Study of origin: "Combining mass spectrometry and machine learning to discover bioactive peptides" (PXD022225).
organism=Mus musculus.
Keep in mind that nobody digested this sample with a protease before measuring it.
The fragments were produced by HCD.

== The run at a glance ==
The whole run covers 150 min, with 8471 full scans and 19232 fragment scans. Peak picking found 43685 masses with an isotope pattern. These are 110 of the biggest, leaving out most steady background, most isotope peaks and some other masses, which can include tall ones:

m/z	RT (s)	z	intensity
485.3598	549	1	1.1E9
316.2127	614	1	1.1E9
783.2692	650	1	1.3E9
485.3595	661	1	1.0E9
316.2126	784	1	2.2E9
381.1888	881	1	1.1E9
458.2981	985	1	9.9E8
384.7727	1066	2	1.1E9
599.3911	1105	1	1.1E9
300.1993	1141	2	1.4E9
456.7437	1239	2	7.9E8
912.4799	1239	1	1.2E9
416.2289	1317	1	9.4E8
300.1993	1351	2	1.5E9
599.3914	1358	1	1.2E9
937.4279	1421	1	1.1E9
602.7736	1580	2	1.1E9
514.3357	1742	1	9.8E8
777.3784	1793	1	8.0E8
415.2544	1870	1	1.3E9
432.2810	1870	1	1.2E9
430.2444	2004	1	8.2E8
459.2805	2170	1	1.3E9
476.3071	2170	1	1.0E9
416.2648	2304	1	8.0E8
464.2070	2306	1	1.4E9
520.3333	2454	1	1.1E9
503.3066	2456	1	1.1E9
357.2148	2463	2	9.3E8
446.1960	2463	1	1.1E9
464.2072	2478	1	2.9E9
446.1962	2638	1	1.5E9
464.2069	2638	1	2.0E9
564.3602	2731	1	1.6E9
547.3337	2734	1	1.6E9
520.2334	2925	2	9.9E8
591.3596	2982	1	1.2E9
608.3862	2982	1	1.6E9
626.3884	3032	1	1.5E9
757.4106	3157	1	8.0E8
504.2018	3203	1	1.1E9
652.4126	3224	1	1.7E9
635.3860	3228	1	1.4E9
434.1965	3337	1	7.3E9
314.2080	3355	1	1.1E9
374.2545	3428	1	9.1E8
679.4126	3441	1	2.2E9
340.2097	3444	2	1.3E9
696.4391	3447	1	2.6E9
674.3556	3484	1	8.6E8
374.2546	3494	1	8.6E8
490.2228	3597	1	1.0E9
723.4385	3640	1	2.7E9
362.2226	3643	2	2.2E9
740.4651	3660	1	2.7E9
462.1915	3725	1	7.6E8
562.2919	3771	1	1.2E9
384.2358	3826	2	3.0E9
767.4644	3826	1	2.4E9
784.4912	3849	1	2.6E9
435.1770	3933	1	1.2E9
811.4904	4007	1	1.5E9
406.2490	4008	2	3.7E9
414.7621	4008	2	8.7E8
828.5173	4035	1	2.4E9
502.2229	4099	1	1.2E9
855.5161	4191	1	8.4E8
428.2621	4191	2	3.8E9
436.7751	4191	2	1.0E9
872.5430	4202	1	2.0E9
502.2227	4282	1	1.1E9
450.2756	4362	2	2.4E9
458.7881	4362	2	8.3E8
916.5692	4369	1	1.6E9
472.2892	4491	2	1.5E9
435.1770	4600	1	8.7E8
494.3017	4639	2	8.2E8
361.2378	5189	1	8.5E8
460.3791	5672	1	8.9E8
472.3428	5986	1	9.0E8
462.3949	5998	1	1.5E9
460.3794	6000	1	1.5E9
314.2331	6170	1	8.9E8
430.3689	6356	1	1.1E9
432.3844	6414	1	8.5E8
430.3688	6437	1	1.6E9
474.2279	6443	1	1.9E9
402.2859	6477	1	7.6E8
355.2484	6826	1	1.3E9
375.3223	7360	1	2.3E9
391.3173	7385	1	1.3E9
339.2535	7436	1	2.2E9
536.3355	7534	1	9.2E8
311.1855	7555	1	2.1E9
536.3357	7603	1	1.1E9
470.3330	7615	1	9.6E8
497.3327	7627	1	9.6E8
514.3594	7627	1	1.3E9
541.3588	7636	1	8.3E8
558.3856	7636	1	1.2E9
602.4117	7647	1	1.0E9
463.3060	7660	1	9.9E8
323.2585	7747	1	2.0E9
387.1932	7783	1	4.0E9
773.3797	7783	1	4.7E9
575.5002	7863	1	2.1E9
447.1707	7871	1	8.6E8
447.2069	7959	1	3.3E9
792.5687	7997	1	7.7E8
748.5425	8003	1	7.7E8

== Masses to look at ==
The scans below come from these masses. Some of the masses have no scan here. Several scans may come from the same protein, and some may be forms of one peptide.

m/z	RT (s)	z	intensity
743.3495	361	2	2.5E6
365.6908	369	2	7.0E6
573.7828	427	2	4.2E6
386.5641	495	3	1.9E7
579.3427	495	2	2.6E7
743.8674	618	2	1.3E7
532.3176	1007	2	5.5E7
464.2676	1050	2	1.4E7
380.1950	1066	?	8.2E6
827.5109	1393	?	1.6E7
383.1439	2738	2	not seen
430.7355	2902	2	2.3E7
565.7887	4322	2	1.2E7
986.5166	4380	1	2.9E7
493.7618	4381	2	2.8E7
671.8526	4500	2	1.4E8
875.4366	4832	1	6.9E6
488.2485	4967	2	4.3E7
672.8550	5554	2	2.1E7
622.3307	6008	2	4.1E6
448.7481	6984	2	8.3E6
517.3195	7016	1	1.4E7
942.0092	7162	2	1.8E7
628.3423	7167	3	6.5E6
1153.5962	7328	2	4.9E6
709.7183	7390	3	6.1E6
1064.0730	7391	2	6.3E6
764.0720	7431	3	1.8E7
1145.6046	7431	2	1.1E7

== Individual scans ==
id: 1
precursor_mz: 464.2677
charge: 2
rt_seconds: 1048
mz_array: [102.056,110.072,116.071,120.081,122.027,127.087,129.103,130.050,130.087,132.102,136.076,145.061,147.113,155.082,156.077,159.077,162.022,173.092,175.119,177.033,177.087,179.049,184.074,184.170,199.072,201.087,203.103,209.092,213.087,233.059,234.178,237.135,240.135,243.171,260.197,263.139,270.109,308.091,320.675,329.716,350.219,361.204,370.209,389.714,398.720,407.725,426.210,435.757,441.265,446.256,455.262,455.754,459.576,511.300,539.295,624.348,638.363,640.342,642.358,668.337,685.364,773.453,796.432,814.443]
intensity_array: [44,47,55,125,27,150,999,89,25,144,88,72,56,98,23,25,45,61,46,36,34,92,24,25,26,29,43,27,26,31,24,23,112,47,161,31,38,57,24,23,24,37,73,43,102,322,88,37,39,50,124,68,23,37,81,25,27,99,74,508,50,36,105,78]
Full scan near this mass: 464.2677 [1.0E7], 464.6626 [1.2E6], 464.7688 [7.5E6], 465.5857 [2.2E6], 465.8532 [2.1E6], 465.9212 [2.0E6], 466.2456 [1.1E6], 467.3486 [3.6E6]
Fragment assignments: 102.056 = E immonium, 127.087 = a2, 132.102 = y1, 155.082 = b2, 243.171 = y2-NH3, 260.197 = y2, 270.109 = b3, 329.716 = y5 2+, 389.714 = b7-H2O 2+, 398.720 = b7 2+, 426.210 = b4, 435.757 = y7 2+, 455.262 = precursor-H2O 2+, 455.754 = precursor-NH3 2+, 511.300 = a5, 539.295 = b5, 640.342 = a6, 668.337 = b6, 773.453 = y6, 796.432 = b7
Best candidate: GPDRLEKL 99%
Source protein: Eukaryotic translation initiation factor 3 subunit B (Eif3b, Q8JZQ9)

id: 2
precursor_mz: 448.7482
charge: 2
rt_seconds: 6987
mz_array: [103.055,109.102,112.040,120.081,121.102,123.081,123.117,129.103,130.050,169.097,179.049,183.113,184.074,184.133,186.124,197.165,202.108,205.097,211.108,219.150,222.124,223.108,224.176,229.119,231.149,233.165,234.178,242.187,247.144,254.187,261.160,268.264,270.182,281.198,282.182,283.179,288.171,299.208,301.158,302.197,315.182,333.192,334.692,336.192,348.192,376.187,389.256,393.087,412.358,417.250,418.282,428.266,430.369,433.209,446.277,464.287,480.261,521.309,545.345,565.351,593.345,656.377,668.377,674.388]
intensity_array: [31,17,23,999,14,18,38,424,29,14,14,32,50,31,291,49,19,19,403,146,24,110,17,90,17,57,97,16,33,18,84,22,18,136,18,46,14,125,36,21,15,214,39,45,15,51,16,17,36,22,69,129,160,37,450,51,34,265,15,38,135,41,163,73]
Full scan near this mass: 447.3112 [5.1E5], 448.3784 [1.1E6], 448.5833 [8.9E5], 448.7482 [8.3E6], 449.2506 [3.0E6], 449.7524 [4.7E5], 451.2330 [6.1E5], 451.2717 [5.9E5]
Fragment assignments: 120.081 = F immonium, 130.050 = b1, 186.124 = GK internal, 205.097 = y2-H2O, 211.108 = b2-H2O, 219.150 = VF-CO internal, 223.108 = y2, 229.119 = b2, 242.187 = KL internal, 247.144 = VF internal, 261.160 = y5 2+, 299.208 = GKL internal, 333.192 = FGK internal, 334.692 = y6 2+, 336.192 = y3, 348.192 = a3, 376.187 = b3, 389.256 = KLF internal, 433.209 = b4, 446.277 = y4-H2O, 464.287 = y4, 521.309 = y5, 656.377 = b6-H2O, 668.377 = y6, 674.388 = b6
Best candidate: [+42.0106]-SVFGKLFG 99%
Source protein: Charged multivesicular body protein 4b (Chmp4b, Q9D8B3)

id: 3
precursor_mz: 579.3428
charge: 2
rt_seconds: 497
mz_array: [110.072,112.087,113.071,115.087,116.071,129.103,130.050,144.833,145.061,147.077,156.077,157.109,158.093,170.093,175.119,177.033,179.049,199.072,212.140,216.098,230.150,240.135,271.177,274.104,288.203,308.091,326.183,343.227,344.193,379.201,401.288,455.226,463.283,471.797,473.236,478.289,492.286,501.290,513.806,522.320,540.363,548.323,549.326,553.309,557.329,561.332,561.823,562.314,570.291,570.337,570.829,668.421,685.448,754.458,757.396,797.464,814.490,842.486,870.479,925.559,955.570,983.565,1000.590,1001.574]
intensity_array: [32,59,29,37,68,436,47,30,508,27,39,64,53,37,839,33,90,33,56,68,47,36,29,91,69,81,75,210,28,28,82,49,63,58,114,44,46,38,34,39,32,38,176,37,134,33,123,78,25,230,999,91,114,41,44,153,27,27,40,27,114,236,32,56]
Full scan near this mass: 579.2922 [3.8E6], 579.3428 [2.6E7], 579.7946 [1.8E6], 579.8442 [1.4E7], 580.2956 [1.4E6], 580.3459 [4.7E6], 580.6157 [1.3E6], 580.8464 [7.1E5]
Fragment assignments: 112.087 = R-NH3 immonium, 157.109 = y1-H2O, 158.093 = y1-NH3, 175.119 = y1, 212.140 = TK-H2O internal, 216.098 = b3, 230.150 = TK internal, 271.177 = y2-NH3, 288.203 = y2, 326.183 = b4-H2O, 343.227 = y5 2+, 344.193 = b4, 379.201 = b7 2+, 401.288 = y3, 455.226 = b5-H2O, 463.283 = y7-NH3 2+, 471.797 = y7 2+, 473.236 = b5, 492.286 = b9 2+, 513.806 = y8-NH3 2+, 522.320 = y8 2+, 540.363 = y4-NH3, 570.337 = precursor-H2O 2+, 570.829 = precursor-NH3 2+, 668.421 = y5-NH3, 685.448 = y5, 757.396 = b7, 797.464 = y6-NH3, 814.490 = y6, 842.486 = a8, 870.479 = b8, 925.559 = y7-NH3, 955.570 = a9, 983.565 = b9
Best candidate: GGTKEQRILR 99%
Source protein: Catechol O-methyltransferase (Comt, O88587)

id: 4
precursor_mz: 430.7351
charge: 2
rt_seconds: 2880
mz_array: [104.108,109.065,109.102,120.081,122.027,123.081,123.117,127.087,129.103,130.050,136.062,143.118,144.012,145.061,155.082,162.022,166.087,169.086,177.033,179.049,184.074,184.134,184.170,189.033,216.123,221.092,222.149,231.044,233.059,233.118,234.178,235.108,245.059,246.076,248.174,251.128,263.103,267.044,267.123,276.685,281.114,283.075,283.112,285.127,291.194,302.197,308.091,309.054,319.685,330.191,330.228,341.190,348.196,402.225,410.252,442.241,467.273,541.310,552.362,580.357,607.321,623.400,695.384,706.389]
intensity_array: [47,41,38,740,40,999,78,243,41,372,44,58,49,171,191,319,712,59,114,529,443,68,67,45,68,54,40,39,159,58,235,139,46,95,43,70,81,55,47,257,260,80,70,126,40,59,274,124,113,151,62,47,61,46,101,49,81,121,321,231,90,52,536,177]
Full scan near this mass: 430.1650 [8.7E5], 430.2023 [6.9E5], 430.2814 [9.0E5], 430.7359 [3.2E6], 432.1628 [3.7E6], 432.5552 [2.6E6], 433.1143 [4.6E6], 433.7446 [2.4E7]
Fragment assignments: 120.081 = F immonium, 127.087 = a2, 155.082 = b2, 166.087 = y1, 263.103 = y2-H2O, 281.114 = y2, 348.196 = b7 2+, 402.225 = y7 2+, 410.252 = b4, 442.241 = RGID internal, 467.273 = b5, 552.362 = a6, 580.357 = b6, 607.321 = y5, 695.384 = b7, 706.389 = y6
Best candidate: GPVRGIDF 99%
Source protein: Coatomer subunit alpha (Copa, Q8CIE6)

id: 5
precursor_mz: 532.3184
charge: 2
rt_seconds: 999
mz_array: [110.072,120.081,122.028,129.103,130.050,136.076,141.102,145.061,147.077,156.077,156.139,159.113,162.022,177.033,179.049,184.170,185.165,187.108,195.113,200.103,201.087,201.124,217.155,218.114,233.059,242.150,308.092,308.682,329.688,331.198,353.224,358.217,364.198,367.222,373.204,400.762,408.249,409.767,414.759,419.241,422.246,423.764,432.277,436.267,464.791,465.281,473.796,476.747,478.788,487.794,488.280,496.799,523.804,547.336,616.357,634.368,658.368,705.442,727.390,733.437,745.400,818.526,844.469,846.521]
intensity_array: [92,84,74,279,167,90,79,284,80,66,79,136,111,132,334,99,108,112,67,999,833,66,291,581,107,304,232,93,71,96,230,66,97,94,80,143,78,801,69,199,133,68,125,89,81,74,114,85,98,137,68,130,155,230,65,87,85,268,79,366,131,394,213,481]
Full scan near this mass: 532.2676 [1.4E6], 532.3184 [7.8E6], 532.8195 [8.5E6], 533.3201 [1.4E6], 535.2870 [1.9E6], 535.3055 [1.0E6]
Fragment assignments: 136.076 = Y immonium, 200.103 = y2-H2O, 201.087 = y2-NH3, 218.114 = y2, 308.682 = b5-H2O 2+, 331.198 = y3, 358.217 = b6-H2O 2+, 367.222 = b6 2+, 414.759 = b7-H2O 2+, 419.241 = b3, 423.764 = b7 2+, 478.788 = b8-H2O 2+, 487.794 = b8 2+, 523.804 = precursor-NH3 2+, 547.336 = b4, 616.357 = b5-H2O, 634.368 = b5, 705.442 = a6, 733.437 = b6, 818.526 = a7, 846.521 = b7
Best candidate: RVYKSVIQA 99%
Source protein: Reticulon-3 (Rtn3, Q9ES97)

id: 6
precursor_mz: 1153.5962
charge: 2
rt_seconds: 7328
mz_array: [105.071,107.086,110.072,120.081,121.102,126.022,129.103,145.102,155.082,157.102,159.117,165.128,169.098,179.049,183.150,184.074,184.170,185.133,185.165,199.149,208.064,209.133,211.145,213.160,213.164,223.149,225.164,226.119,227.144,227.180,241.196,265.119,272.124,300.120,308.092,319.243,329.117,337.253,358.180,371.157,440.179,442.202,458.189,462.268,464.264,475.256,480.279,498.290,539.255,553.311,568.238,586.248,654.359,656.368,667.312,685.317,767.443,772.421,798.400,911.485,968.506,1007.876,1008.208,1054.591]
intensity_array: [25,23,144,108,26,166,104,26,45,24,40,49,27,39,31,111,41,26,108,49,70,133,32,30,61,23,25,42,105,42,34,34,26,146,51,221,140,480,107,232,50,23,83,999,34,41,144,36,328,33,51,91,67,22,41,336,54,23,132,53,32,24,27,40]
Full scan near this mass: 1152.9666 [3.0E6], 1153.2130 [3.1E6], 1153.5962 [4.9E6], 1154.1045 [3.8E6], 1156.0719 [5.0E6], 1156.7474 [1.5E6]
Fragment assignments: 265.119 = y2-CH4SO, 272.124 = a3, 300.120 = b3, 329.117 = y2, 358.180 = PLM[+15.9949] internal, 371.157 = b4, 440.179 = b5-H2O, 442.202 = y3, 458.189 = b5, 475.256 = y4-CH4SO, 539.255 = y4, 568.238 = b6-H2O, 586.248 = b6, 667.312 = y5, 685.317 = b7, 798.400 = b8, 911.485 = b9, 968.506 = b10
Best candidate: [+42.0106]-ADAASQVLLGSGLTILSQPLM[+15.9949]Y 90%
Source protein: Mitochondrial carrier homolog 2 (Mtch2, Q791V5)

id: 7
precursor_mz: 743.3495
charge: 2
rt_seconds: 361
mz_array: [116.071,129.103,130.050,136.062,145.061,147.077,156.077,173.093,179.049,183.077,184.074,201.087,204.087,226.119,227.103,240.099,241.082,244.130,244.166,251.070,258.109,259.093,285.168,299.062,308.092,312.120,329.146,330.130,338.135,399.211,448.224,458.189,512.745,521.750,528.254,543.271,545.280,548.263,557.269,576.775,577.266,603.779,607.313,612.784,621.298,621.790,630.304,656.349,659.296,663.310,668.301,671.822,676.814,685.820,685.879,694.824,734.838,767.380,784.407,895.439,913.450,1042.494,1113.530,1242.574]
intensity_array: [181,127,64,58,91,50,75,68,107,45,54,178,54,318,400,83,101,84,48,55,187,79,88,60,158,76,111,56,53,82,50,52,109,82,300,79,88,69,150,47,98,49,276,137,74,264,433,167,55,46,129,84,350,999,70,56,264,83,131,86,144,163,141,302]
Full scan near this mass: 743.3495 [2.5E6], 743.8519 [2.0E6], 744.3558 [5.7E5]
Fragment assignments: 116.071 = y1, 173.093 = EA-CO internal, 183.077 = EA-H2O internal, 201.087 = EA internal, 226.119 = y2-H2O, 227.103 = y2-NH3, 240.099 = QE-H2O internal, 241.082 = EE-H2O internal, 244.130 = y2, 258.109 = QE internal, 259.093 = EE internal, 285.168 = b2, 312.120 = EEA-H2O internal, 329.146 = AEQ internal, 330.130 = EEA internal, 399.211 = b3, 448.224 = b7-H2O 2+, 458.189 = QEEA internal, 512.745 = b8-H2O 2+, 521.750 = b8 2+, 528.254 = b4, 548.263 = b9-H2O 2+, 557.269 = b9 2+, 612.784 = b10-H2O 2+, 621.790 = b10 2+, 656.349 = b5, 676.814 = b11-H2O 2+, 685.820 = b11 2+, 734.838 = precursor-NH3 2+, 767.380 = b6-NH3, 784.407 = b6, 895.439 = b7-H2O, 913.450 = b7, 1042.494 = b8, 1113.530 = b9, 1242.574 = b10
Best candidate: RQNEKQEEAEQP 99%
Source protein: Protein preY, mitochondrial (Pyurf, Q9D1C3)

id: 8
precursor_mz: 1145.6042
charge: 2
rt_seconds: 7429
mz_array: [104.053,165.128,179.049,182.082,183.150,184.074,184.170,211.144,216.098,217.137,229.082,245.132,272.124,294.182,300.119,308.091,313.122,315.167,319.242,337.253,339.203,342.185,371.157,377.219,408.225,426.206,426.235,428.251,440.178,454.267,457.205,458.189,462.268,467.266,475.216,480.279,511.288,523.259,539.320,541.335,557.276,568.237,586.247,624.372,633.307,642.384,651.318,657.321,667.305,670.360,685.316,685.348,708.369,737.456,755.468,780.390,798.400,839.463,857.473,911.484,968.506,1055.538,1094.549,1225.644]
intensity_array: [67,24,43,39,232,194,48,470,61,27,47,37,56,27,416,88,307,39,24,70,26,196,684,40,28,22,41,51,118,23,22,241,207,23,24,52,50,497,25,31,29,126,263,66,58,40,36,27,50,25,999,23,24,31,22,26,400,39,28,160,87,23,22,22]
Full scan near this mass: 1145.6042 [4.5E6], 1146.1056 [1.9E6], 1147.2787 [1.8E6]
Compared with scan 6, this peptide measures about 15.98 Da lighter. The peaks in common include scan 6's b3, b4, b5, b6, b7, b8, b9 and b10. Moved by the same mass: scan 6's y3 to 426.206, y4 to 523.259, y5 to 651.318.
Fragment assignments: 104.053 = M immonium, 182.082 = y1, 183.150 = PL-CO internal, 211.144 = PL internal, 216.098 = SQ internal, 217.137 = LM-CO internal, 229.082 = b2, 245.132 = LM internal, 272.124 = a3, 300.119 = b3, 313.122 = y2, 315.167 = SQV internal, 339.203 = QPL internal, 342.185 = PLM internal, 371.157 = b4, 426.206 = y3, 426.235 = LSQP internal, 428.251 = SQVL internal, 440.178 = b5-H2O, 458.189 = b5, 523.259 = y4, 568.237 = b6-H2O, 586.247 = b6, 651.318 = y5, 657.321 = a7, 667.305 = b7-H2O, 685.316 = b7, 780.390 = b8-H2O, 798.400 = b8, 911.484 = b9, 968.506 = b10, 1055.538 = b11, 1094.549 = b12-H2O, 1225.644 = b13
Best candidate: [+42.0106]-ADAASQVLLGSGLTILSQPLMY 99%
Source protein: Mitochondrial carrier homolog 2 (Mtch2, Q791V5)

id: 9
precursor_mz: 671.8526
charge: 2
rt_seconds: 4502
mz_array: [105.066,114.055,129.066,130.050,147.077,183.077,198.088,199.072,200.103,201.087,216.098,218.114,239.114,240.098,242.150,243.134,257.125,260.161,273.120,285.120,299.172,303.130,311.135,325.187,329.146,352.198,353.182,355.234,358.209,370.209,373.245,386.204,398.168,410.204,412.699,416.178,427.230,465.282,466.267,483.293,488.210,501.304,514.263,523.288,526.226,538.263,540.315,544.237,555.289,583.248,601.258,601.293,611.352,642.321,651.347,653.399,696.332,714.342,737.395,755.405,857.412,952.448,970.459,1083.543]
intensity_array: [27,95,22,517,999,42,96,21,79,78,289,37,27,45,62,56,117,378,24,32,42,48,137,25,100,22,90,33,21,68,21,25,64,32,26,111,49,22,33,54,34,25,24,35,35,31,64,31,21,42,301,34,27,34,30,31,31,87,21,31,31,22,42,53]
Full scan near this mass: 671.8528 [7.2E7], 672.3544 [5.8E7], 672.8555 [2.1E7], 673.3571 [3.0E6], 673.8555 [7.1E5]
Fragment assignments: 114.055 = b1, 129.066 = y1-H2O, 130.050 = y1-NH3, 147.077 = y1, 183.077 = b2-H2O, 198.088 = SQ-H2O internal, 201.087 = b2, 216.098 = SQ internal, 242.150 = y2-H2O, 243.134 = y2-NH3, 257.125 = QQ internal, 260.161 = y2, 273.120 = SQG internal, 285.120 = SQS-H2O internal, 299.172 = QGI internal, 303.130 = SQS internal, 311.135 = b3-H2O, 329.146 = b3, 355.234 = y3-H2O, 370.209 = IQQ internal, 373.245 = y3, 386.204 = SQGI internal, 398.168 = b4-H2O, 416.178 = b4, 427.230 = QGIQ internal, 483.293 = y4-H2O, 501.304 = y4, 526.226 = b5-H2O, 544.237 = b5, 583.248 = b6-H2O, 601.258 = b6, 696.332 = b7-H2O, 714.342 = b7, 952.448 = b9-H2O, 970.459 = b9, 1083.543 = b10
Best candidate: [+42.0106]-ASQSQGIQQLLQ 99%
Source protein: V-type proton ATPase subunit G 1 (Atp6v1g1, Q9CR51)

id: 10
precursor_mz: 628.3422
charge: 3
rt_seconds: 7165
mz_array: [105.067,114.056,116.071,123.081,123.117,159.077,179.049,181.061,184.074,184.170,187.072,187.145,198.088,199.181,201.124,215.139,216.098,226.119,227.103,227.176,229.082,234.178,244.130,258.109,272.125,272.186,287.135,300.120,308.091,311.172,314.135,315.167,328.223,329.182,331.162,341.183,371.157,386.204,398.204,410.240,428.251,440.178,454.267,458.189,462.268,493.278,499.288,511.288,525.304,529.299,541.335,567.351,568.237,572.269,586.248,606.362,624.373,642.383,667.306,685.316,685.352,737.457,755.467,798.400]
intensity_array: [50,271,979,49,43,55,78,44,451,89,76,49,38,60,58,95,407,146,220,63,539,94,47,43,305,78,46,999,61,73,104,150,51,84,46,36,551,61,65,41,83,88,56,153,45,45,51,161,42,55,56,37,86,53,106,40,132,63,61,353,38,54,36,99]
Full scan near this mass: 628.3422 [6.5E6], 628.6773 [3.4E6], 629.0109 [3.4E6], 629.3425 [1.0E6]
Against scan 8, the neutral mass is about 407.19 Da lighter. The peaks in common include scan 8's b2, b3, b4, b5, b6, b7 and b8. Moved by the same mass: that scan's y4 to 116.071 (y1 here), y5 to 244.130 (y2 here).
Fragment assignments: 114.056 = b1, 116.071 = y1, 159.077 = AS internal, 187.072 = DA internal, 187.145 = LT-CO internal, 198.088 = SQ-H2O internal, 199.181 = LL-CO internal, 201.124 = LS internal, 215.139 = LT internal, 216.098 = SQ internal, 226.119 = y2-H2O, 227.103 = y2-NH3, 227.176 = LL internal, 229.082 = b2, 244.130 = y2, 258.109 = DAA internal, 272.125 = a3, 287.135 = ASQ internal, 300.120 = b3, 311.172 = LSQ-H2O internal, 314.135 = y3-NH3, 315.167 = SQV internal, 328.223 = LTI internal, 329.182 = LSQ internal, 331.162 = y3, 371.157 = b4, 386.204 = ASQV internal, 428.251 = SQVL internal, 440.178 = b5-H2O, 458.189 = b5, 568.237 = b6-H2O, 586.248 = b6, 667.306 = b7-H2O, 685.316 = b7, 798.400 = b8
Best candidate: [+42.0106]-ADAASQVLLGSGLTILSQP 99%
Source protein: Mitochondrial carrier homolog 2 (Mtch2, Q791V5)

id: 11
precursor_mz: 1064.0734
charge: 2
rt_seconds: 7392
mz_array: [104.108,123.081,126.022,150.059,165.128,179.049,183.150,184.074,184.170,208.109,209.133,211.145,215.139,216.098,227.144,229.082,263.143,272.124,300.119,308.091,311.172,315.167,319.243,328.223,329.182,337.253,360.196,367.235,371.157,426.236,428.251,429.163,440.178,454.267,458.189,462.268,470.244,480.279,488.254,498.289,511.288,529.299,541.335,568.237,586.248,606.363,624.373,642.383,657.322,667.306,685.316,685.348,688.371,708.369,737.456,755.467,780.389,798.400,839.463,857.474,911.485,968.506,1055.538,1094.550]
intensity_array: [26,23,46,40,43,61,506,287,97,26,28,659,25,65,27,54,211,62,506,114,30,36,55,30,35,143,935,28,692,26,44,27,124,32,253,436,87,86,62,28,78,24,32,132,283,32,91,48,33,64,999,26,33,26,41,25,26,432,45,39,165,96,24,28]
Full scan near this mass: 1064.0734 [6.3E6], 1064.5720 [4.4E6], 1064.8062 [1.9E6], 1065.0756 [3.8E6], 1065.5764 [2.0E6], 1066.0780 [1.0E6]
Against scan 8, this peptide measures about 163.06 Da lighter. The peaks in common include that scan's b4, b5, b6, b7, b8, b9, b10 and b11. Shifted by that mass: scan 8's y2 to 150.059 (y1 here), y3 to 263.143 (y2 here), y4 to 360.196 (y3 here), y5 to 488.254 (y4 here).
Fragment assignments: 150.059 = y1, 183.150 = PL-CO internal, 211.145 = PL internal, 215.139 = LT internal, 216.098 = SQ internal, 229.082 = b2, 263.143 = y2, 272.124 = a3, 300.119 = b3, 311.172 = LSQ-H2O internal, 315.167 = SQV internal, 328.223 = LTI internal, 329.182 = LSQ internal, 360.196 = y3, 371.157 = b4, 426.236 = LSQP internal, 428.251 = SQVL internal, 440.178 = b5-H2O, 458.189 = b5, 470.244 = y4-H2O, 488.254 = y4, 568.237 = b6-H2O, 586.248 = b6, 657.322 = a7, 667.306 = b7-H2O, 685.316 = b7, 688.371 = y6, 780.389 = b8-H2O, 798.400 = b8, 911.485 = b9, 968.506 = b10, 1055.538 = b11, 1094.550 = b12-H2O
Best candidate: [+42.0106]-ADAASQVLLGSGLTILSQPLM 99%
Source protein: Mitochondrial carrier homolog 2 (Mtch2, Q791V5)

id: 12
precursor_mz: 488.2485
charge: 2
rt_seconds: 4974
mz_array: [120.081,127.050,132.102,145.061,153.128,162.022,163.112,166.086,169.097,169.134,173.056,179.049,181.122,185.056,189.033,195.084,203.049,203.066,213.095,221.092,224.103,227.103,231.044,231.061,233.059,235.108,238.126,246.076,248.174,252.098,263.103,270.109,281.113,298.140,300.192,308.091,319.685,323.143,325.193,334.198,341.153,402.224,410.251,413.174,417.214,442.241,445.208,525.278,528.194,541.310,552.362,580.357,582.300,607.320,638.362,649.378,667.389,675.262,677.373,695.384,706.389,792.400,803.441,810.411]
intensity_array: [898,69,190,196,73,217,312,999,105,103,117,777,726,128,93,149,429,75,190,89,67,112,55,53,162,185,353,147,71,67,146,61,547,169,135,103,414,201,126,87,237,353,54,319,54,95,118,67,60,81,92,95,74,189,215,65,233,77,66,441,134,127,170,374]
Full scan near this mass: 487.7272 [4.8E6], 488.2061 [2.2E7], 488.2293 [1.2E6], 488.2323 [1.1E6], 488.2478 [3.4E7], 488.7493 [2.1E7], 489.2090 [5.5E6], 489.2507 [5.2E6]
Compared with scan 4, the neutral mass is about 115.03 Da heavier. The peaks in common include that scan's y1, y2, y5, y6 and y7 2+. Shifted by that mass: that scan's b2 to 270.109 (b3 here), b4 to 525.278 (b5 here), b5 to 582.300 (b6 here), b6 to 695.384 (b7 here), b7 to 810.411 (b8 here).
Fragment assignments: 120.081 = F immonium, 145.061 = a2, 166.086 = y1, 173.056 = b2, 252.098 = b3-H2O, 263.103 = y2-H2O, 270.109 = b3, 281.113 = y2, 402.224 = y7 2+, 410.251 = GPVR internal, 442.241 = RGID internal, 525.278 = b5, 582.300 = b6, 607.320 = y5, 638.362 = PVRGID internal, 667.389 = a7, 677.373 = b7-H2O, 695.384 = b7, 706.389 = y6, 792.400 = b8-H2O, 803.441 = y7, 810.411 = b8
Best candidate: DGPVRGIDF 99%
Source protein: Coatomer subunit alpha (Copa, Q8CIE6)

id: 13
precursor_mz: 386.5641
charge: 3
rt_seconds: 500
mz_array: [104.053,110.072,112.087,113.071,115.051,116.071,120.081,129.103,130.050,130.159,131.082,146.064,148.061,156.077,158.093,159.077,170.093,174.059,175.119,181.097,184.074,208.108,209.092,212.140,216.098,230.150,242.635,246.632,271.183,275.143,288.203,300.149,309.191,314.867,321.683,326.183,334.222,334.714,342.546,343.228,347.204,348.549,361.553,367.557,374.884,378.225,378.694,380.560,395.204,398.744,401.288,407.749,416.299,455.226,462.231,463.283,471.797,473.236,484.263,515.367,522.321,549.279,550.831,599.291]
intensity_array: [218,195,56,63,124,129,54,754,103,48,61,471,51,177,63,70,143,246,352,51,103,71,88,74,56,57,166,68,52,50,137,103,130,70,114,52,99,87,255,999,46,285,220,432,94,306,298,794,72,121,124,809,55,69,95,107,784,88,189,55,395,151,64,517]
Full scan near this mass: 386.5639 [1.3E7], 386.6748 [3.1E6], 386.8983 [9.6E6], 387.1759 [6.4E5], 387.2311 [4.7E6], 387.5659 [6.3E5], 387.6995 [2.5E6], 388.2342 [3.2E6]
Same neutral mass as scan 3, at another charge and at about the same time. Shared peaks include that scan's b3, b5, y1, y2, y3, y5 2+, y7 2+ and y8 2+.
Fragment assignments: 112.087 = R-NH3 immonium, 115.051 = b2, 131.082 = GT-CO internal, 158.093 = y1-NH3, 159.077 = GT internal, 175.119 = y1, 212.140 = TK-H2O internal, 216.098 = b3, 230.150 = TK internal, 288.203 = y2, 314.867 = y7 3+, 326.183 = b4-H2O, 334.714 = y5-NH3 2+, 343.228 = y5 2+, 348.549 = y8 3+, 367.557 = y9 3+, 380.560 = precursor-H2O 3+, 398.744 = y6-H2O 2+, 401.288 = y3, 407.749 = y6 2+, 455.226 = b5-H2O, 463.283 = y7-NH3 2+, 471.797 = y7 2+, 473.236 = b5, 522.321 = y8 2+, 550.831 = y9 2+
Best candidate: GGTKEQRILR 99%
Source protein: Catechol O-methyltransferase (Comt, O88587)

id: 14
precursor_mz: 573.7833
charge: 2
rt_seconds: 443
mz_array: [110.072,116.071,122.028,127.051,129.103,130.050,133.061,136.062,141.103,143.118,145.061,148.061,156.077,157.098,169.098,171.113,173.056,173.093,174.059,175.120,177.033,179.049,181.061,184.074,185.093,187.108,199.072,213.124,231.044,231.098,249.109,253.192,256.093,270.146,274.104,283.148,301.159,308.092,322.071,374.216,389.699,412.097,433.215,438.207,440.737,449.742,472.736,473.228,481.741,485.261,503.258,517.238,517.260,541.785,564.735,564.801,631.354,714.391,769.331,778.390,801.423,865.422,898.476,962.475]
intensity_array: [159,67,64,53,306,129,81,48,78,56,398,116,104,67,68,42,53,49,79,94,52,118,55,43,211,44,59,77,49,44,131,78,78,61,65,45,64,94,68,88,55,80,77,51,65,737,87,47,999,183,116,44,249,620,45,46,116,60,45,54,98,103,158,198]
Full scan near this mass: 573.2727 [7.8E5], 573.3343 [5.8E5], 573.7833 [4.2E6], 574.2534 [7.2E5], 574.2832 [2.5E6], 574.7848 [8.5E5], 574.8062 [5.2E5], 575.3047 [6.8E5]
Fragment assignments: none
Best candidate: none found

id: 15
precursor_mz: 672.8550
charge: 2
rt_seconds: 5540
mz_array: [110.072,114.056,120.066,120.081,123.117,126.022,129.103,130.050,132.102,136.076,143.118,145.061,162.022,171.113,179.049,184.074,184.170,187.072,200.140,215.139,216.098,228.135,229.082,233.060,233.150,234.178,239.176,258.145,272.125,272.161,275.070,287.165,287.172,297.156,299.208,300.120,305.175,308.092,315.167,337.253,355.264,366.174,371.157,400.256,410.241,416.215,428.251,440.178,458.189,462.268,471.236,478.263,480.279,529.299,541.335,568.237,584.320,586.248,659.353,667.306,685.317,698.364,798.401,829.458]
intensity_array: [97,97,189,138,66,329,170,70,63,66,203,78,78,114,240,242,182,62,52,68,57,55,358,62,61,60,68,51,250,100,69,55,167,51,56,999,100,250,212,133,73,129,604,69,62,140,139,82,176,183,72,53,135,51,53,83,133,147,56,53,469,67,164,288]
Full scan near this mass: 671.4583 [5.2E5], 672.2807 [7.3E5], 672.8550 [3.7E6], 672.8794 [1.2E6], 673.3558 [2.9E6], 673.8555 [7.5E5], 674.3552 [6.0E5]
Relative to scan 10, this peptide measures about 538.31 Da lighter. Shared peaks include that scan's b1, b2, b3, b4, b5, b6, b7 and b8.
Fragment assignments: 114.056 = b1, 120.066 = y1, 143.118 = LG-CO internal, 145.061 = GS internal, 171.113 = LG internal, 187.072 = DA internal, 200.140 = QV-CO internal, 215.139 = y2-H2O, 216.098 = SQ internal, 228.135 = QV internal, 229.082 = b2, 233.150 = y2, 258.145 = LGS internal, 272.125 = a3, 272.161 = y3-H2O, 297.156 = SQV-H2O internal, 300.120 = b3, 315.167 = SQV internal, 371.157 = b4, 416.215 = y5-H2O, 428.251 = SQVL internal, 440.178 = b5-H2O, 458.189 = b5, 529.299 = y6-H2O, 568.237 = b6-H2O, 586.248 = b6, 667.306 = b7-H2O, 685.317 = b7, 798.401 = b8
Best candidate: [+42.0106]-ADAASQVLLGSGLT 99%
Source protein: Mitochondrial carrier homolog 2 (Mtch2, Q791V5)

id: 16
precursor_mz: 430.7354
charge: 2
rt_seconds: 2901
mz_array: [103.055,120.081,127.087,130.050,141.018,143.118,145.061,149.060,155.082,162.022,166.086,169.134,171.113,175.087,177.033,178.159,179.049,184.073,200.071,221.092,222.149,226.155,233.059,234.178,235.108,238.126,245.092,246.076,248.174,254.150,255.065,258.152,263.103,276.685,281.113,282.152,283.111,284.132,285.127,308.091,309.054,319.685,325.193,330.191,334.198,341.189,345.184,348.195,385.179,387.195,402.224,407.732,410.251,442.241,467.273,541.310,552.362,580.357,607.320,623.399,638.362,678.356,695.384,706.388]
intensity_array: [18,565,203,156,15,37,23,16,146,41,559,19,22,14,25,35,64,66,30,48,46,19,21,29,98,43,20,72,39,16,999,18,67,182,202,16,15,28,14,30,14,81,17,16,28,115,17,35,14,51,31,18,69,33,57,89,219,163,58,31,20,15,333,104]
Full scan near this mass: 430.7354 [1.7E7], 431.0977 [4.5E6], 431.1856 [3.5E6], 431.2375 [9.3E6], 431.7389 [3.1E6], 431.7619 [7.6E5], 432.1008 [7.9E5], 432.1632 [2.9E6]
The same precursor as scan 4 and at about the same time. Recurring here: that scan's b6, b7, b7 2+, y1, y2, y5, y6 and y7 2+.
Fragment assignments: 120.081 = F immonium, 127.087 = a2, 143.118 = GI-CO internal, 155.082 = b2, 166.086 = y1, 171.113 = GI internal, 226.155 = a3, 254.150 = b3, 263.103 = y2-H2O, 281.113 = y2, 345.184 = y6-NH3 2+, 348.195 = b7 2+, 402.224 = y7 2+, 410.251 = b4, 442.241 = RGID internal, 467.273 = b5, 552.362 = a6, 580.357 = b6, 607.320 = y5, 638.362 = PVRGID internal, 678.356 = b7-NH3, 695.384 = b7, 706.388 = y6
Best candidate: GPVRGIDF 99%
Source protein: Coatomer subunit alpha (Copa, Q8CIE6)

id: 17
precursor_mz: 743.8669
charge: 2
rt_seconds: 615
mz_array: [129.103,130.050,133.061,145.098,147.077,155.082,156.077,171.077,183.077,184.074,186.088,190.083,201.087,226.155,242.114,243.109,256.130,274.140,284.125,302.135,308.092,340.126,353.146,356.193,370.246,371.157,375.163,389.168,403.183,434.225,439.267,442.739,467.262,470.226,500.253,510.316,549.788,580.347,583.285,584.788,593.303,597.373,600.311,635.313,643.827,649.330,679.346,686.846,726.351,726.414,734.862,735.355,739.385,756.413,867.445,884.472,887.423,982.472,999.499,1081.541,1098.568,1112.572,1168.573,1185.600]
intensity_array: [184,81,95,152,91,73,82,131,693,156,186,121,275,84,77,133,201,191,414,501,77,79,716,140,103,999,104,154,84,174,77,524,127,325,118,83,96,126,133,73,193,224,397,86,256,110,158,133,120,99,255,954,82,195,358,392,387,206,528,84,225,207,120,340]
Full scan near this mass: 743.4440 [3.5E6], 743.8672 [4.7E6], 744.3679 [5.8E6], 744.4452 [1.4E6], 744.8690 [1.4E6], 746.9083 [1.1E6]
Fragment assignments: 130.050 = b1, 133.061 = y1, 183.077 = b2-H2O, 186.088 = GQ internal, 190.083 = y2, 201.087 = b2, 226.155 = PK internal, 243.109 = GQG internal, 274.140 = a3, 284.125 = b3-H2O, 302.135 = b3, 371.157 = b4-H2O, 375.163 = y4, 389.168 = b4, 403.183 = TSVD internal, 434.225 = y8-NH3 2+, 442.739 = y8 2+, 470.226 = b5-H2O, 500.253 = y9 2+, 510.316 = QRPK internal, 549.788 = y10 2+, 583.285 = y6-NH3, 584.788 = y11-NH3 2+, 593.303 = y11 2+, 600.311 = y6, 635.313 = y12-NH3 2+, 643.827 = y12 2+, 649.330 = b12 2+, 679.346 = y13 2+, 734.862 = precursor-H2O 2+, 735.355 = precursor-NH3 2+, 739.385 = y7-NH3, 756.413 = y7, 867.445 = y8-NH3, 884.472 = y8, 887.423 = b8, 982.472 = y9-NH3, 999.499 = y9, 1081.541 = y10-NH3, 1098.568 = y10, 1112.572 = b10, 1168.573 = y11-NH3, 1185.600 = y11
Best candidate: [+42.0106]-SATSVDQRPKGQGN 99%
Source protein: YTH domain-containing family protein 3 (Ythdf3, Q8BYK6)

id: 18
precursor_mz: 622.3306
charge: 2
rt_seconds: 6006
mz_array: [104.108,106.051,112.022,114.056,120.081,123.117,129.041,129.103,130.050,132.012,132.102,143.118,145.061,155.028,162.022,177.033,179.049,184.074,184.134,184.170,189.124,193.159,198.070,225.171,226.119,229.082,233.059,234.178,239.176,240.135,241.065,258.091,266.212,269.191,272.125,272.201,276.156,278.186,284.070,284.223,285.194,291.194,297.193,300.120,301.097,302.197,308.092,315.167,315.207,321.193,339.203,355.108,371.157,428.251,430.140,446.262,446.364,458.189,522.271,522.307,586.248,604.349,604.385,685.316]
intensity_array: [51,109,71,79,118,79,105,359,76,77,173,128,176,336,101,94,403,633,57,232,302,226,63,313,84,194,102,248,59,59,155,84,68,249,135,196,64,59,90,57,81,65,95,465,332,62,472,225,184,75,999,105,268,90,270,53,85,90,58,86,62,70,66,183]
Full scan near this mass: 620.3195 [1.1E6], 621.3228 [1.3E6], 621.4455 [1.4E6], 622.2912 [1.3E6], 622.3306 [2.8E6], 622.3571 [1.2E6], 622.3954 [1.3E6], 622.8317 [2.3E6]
Against scan 15, the neutral mass is about 101.05 Da lighter. Shared peaks include scan 15's b1, b2, b3, b4, b5, b6 and b7. Shifted by that mass: that scan's y2 to 132.102 (y1 here).
Fragment assignments: 114.056 = b1, 132.102 = y1, 189.124 = y2, 229.082 = b2, 272.125 = a3, 276.156 = y3, 300.120 = b3, 315.167 = y4-H2O, 371.157 = b4, 428.251 = y5-H2O, 446.262 = y5, 458.189 = b5, 586.248 = b6, 685.316 = b7
Best candidate: [+42.0106]-ADAASQVLLGSGL 99%
Source protein: Mitochondrial carrier homolog 2 (Mtch2, Q791V5)

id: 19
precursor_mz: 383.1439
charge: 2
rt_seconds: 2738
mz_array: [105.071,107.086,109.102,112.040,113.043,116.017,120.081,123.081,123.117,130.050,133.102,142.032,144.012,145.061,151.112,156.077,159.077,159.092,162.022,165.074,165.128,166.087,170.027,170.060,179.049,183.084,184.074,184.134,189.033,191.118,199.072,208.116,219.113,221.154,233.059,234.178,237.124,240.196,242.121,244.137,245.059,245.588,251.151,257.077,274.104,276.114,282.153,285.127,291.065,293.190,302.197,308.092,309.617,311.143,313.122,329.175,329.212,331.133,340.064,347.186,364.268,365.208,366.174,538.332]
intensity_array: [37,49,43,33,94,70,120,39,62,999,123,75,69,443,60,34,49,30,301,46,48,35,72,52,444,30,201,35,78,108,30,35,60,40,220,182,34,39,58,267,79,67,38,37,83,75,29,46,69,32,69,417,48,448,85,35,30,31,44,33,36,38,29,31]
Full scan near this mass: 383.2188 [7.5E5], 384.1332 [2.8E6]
Fragment assignments: none
Best candidate: unknown

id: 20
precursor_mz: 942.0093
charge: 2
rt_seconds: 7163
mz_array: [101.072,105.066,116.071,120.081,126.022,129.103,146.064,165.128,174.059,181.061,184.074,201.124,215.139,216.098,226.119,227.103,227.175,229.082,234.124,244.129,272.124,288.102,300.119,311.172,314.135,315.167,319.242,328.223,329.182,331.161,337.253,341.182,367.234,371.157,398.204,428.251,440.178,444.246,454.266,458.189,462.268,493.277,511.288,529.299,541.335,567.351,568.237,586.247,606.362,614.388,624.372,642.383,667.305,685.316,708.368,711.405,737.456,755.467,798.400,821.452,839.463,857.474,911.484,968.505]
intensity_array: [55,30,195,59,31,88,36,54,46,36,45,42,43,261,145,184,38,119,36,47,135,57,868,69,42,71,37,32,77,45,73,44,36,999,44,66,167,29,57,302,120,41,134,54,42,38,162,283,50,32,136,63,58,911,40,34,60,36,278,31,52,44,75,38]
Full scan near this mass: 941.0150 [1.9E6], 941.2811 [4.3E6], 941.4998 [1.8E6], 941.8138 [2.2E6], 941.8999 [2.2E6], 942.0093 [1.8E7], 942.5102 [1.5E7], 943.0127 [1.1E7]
The same neutral mass as scan 10, in a different charge state and at about the same time. The peaks in common include that scan's b4, b5, b6, b7, b8, y1, y2 and y3.
Fragment assignments: 101.072 = Q immonium, 116.071 = y1, 201.124 = LS internal, 215.139 = LT internal, 216.098 = SQ internal, 226.119 = y2-H2O, 227.103 = y2-NH3, 227.175 = LL internal, 229.082 = b2, 244.129 = y2, 272.124 = a3, 300.119 = b3, 311.172 = LSQ-H2O internal, 314.135 = y3-NH3, 315.167 = SQV internal, 328.223 = LTI internal, 329.182 = LSQ internal, 331.161 = y3, 371.157 = b4, 428.251 = SQVL internal, 440.178 = b5-H2O, 444.246 = y4, 458.189 = b5, 568.237 = b6-H2O, 586.247 = b6, 667.305 = b7-H2O, 685.316 = b7, 798.400 = b8, 911.484 = b9, 968.505 = b10
Best candidate: [+42.0106]-ADAASQVLLGSGLTILSQP 99%
Source protein: Mitochondrial carrier homolog 2 (Mtch2, Q791V5)

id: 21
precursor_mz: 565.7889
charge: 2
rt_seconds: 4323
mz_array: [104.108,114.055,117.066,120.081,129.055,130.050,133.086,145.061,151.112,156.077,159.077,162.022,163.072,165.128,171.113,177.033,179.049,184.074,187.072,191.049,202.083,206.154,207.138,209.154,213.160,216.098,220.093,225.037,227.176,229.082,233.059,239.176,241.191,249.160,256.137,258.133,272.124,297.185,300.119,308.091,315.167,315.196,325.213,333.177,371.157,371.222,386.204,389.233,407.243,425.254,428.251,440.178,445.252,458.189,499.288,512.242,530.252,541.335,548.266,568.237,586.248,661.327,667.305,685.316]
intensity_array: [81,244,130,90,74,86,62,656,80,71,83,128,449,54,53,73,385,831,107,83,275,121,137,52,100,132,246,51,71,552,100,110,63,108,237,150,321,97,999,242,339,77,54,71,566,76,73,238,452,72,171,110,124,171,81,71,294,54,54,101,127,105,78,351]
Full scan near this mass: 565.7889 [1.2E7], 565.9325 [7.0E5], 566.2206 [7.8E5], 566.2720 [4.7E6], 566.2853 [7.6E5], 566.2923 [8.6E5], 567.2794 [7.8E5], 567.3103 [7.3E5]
Relative to scan 18, this peptide measures about 113.08 Da lighter. Shared peaks include that scan's b1, b2, b3, b4, b5, b6 and b7. Shifted by that mass: scan 18's y3 to 163.072 (y2 here), y5 to 333.177 (y4 here).
Fragment assignments: 114.055 = b1, 145.061 = y2-H2O, 159.077 = AS internal, 163.072 = y2, 171.113 = LG internal, 187.072 = DA internal, 202.083 = y3-H2O, 213.160 = VL internal, 216.098 = SQ internal, 220.093 = y3, 227.176 = LL internal, 229.082 = b2, 272.124 = a3, 300.119 = b3, 315.167 = y4-H2O, 333.177 = y4, 371.157 = b4, 386.204 = ASQV internal, 428.251 = y5-H2O, 440.178 = b5-H2O, 458.189 = b5, 568.237 = b6-H2O, 586.248 = b6, 667.305 = b7-H2O, 685.316 = b7
Best candidate: [+42.0106]-ADAASQVLLGSG 99%
Source protein: Mitochondrial carrier homolog 2 (Mtch2, Q791V5)

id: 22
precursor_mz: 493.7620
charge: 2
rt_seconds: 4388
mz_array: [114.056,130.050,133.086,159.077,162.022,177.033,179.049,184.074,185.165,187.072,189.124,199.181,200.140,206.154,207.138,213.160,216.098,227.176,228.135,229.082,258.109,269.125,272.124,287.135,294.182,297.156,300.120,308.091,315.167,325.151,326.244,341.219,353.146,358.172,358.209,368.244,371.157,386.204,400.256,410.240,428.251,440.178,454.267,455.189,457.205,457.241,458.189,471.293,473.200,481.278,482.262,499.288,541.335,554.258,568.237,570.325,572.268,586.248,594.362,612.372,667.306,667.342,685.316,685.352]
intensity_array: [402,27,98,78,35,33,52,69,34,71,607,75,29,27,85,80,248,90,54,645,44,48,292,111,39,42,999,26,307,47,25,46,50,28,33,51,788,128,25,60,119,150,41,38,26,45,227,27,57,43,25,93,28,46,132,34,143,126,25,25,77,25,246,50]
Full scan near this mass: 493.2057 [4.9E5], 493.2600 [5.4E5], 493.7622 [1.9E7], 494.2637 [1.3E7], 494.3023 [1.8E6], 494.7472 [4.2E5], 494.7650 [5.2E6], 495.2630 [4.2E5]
Compared with scan 21, the neutral mass is about 144.05 Da lighter. Shared peaks include scan 21's b1, b2, b3, b4, b5, b6 and b7. Moved by the same mass: scan 21's y4 to 189.124 (y2 here).
Fragment assignments: 114.056 = b1, 159.077 = AS internal, 185.165 = VL-CO internal, 187.072 = DA internal, 189.124 = y2, 199.181 = LL-CO internal, 200.140 = QV-CO internal, 213.160 = VL internal, 216.098 = SQ internal, 227.176 = LL internal, 228.135 = QV internal, 229.082 = b2, 258.109 = DAA internal, 269.125 = ASQ-H2O internal, 272.124 = a3, 287.135 = ASQ internal, 297.156 = SQV-H2O internal, 300.120 = b3, 315.167 = SQV internal, 326.244 = VLL internal, 341.219 = QVL internal, 353.146 = b4-H2O, 358.172 = AASQ internal, 371.157 = b4, 386.204 = ASQV internal, 428.251 = SQVL internal, 440.178 = b5-H2O, 458.189 = b5, 568.237 = b6-H2O, 586.248 = b6, 667.306 = b7-H2O, 685.316 = b7
Best candidate: [+42.0106]-ADAASQVLLG 99%
Source protein: Mitochondrial carrier homolog 2 (Mtch2, Q791V5)

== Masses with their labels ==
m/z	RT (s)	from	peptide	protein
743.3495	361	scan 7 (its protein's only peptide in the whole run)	RQNEKQEEAEQP	Pyurf (rests on one peptide)
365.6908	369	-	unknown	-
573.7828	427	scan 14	unknown	-
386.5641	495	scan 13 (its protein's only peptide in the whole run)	GGTKEQRILR	Comt (rests on one peptide)
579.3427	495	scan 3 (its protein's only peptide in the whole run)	GGTKEQRILR	Comt (rests on one peptide)
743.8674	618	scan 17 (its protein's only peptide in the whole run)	[+42.0106]-SATSVDQRPKGQGN	Ythdf3 (rests on one peptide)
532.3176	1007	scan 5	RVYKSVIQA	Rtn3
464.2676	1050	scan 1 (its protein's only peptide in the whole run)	GPDRLEKL	Eif3b (rests on one peptide)
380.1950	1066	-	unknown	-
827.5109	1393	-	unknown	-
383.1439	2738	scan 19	unknown	-
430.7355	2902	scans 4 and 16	GPVRGIDF	Copa
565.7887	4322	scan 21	[+42.0106]-ADAASQVLLGSG	Mtch2
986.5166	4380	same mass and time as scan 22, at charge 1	[+42.0106]-ADAASQVLLG	Mtch2
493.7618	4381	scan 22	[+42.0106]-ADAASQVLLG	Mtch2
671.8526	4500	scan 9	[+42.0106]-ASQSQGIQQLLQ	Atp6v1g1
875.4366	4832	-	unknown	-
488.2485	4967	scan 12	DGPVRGIDF	Copa
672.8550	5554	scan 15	[+42.0106]-ADAASQVLLGSGLT	Mtch2
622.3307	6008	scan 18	[+42.0106]-ADAASQVLLGSGL	Mtch2
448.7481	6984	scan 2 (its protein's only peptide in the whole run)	[+42.0106]-SVFGKLFG	Chmp4b (rests on one peptide)
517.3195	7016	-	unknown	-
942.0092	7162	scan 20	[+42.0106]-ADAASQVLLGSGLTILSQP	Mtch2
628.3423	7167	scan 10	[+42.0106]-ADAASQVLLGSGLTILSQP	Mtch2
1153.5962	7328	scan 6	[+42.0106]-ADAASQVLLGSGLTILSQPLM[+15.9949]Y	Mtch2
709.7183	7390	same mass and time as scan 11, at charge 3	[+42.0106]-ADAASQVLLGSGLTILSQPLM	Mtch2
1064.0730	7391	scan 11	[+42.0106]-ADAASQVLLGSGLTILSQPLM	Mtch2
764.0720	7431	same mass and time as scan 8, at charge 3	[+42.0106]-ADAASQVLLGSGLTILSQPLMY	Mtch2
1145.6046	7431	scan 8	[+42.0106]-ADAASQVLLGSGLTILSQPLMY	Mtch2

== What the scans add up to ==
- Scans 4, 12 and 16: 2 peptides of Coatomer subunit alpha (Copa, Q8CIE6). These scans cover residues 51-59 of its 1224 residues.
- Scans 6, 8, 10, 11, 15, 18, 20, 21 and 22: 7 peptides of Mitochondrial carrier homolog 2 (Mtch2, Q791V5). These scans cover residues 2-23 of its 303 residues.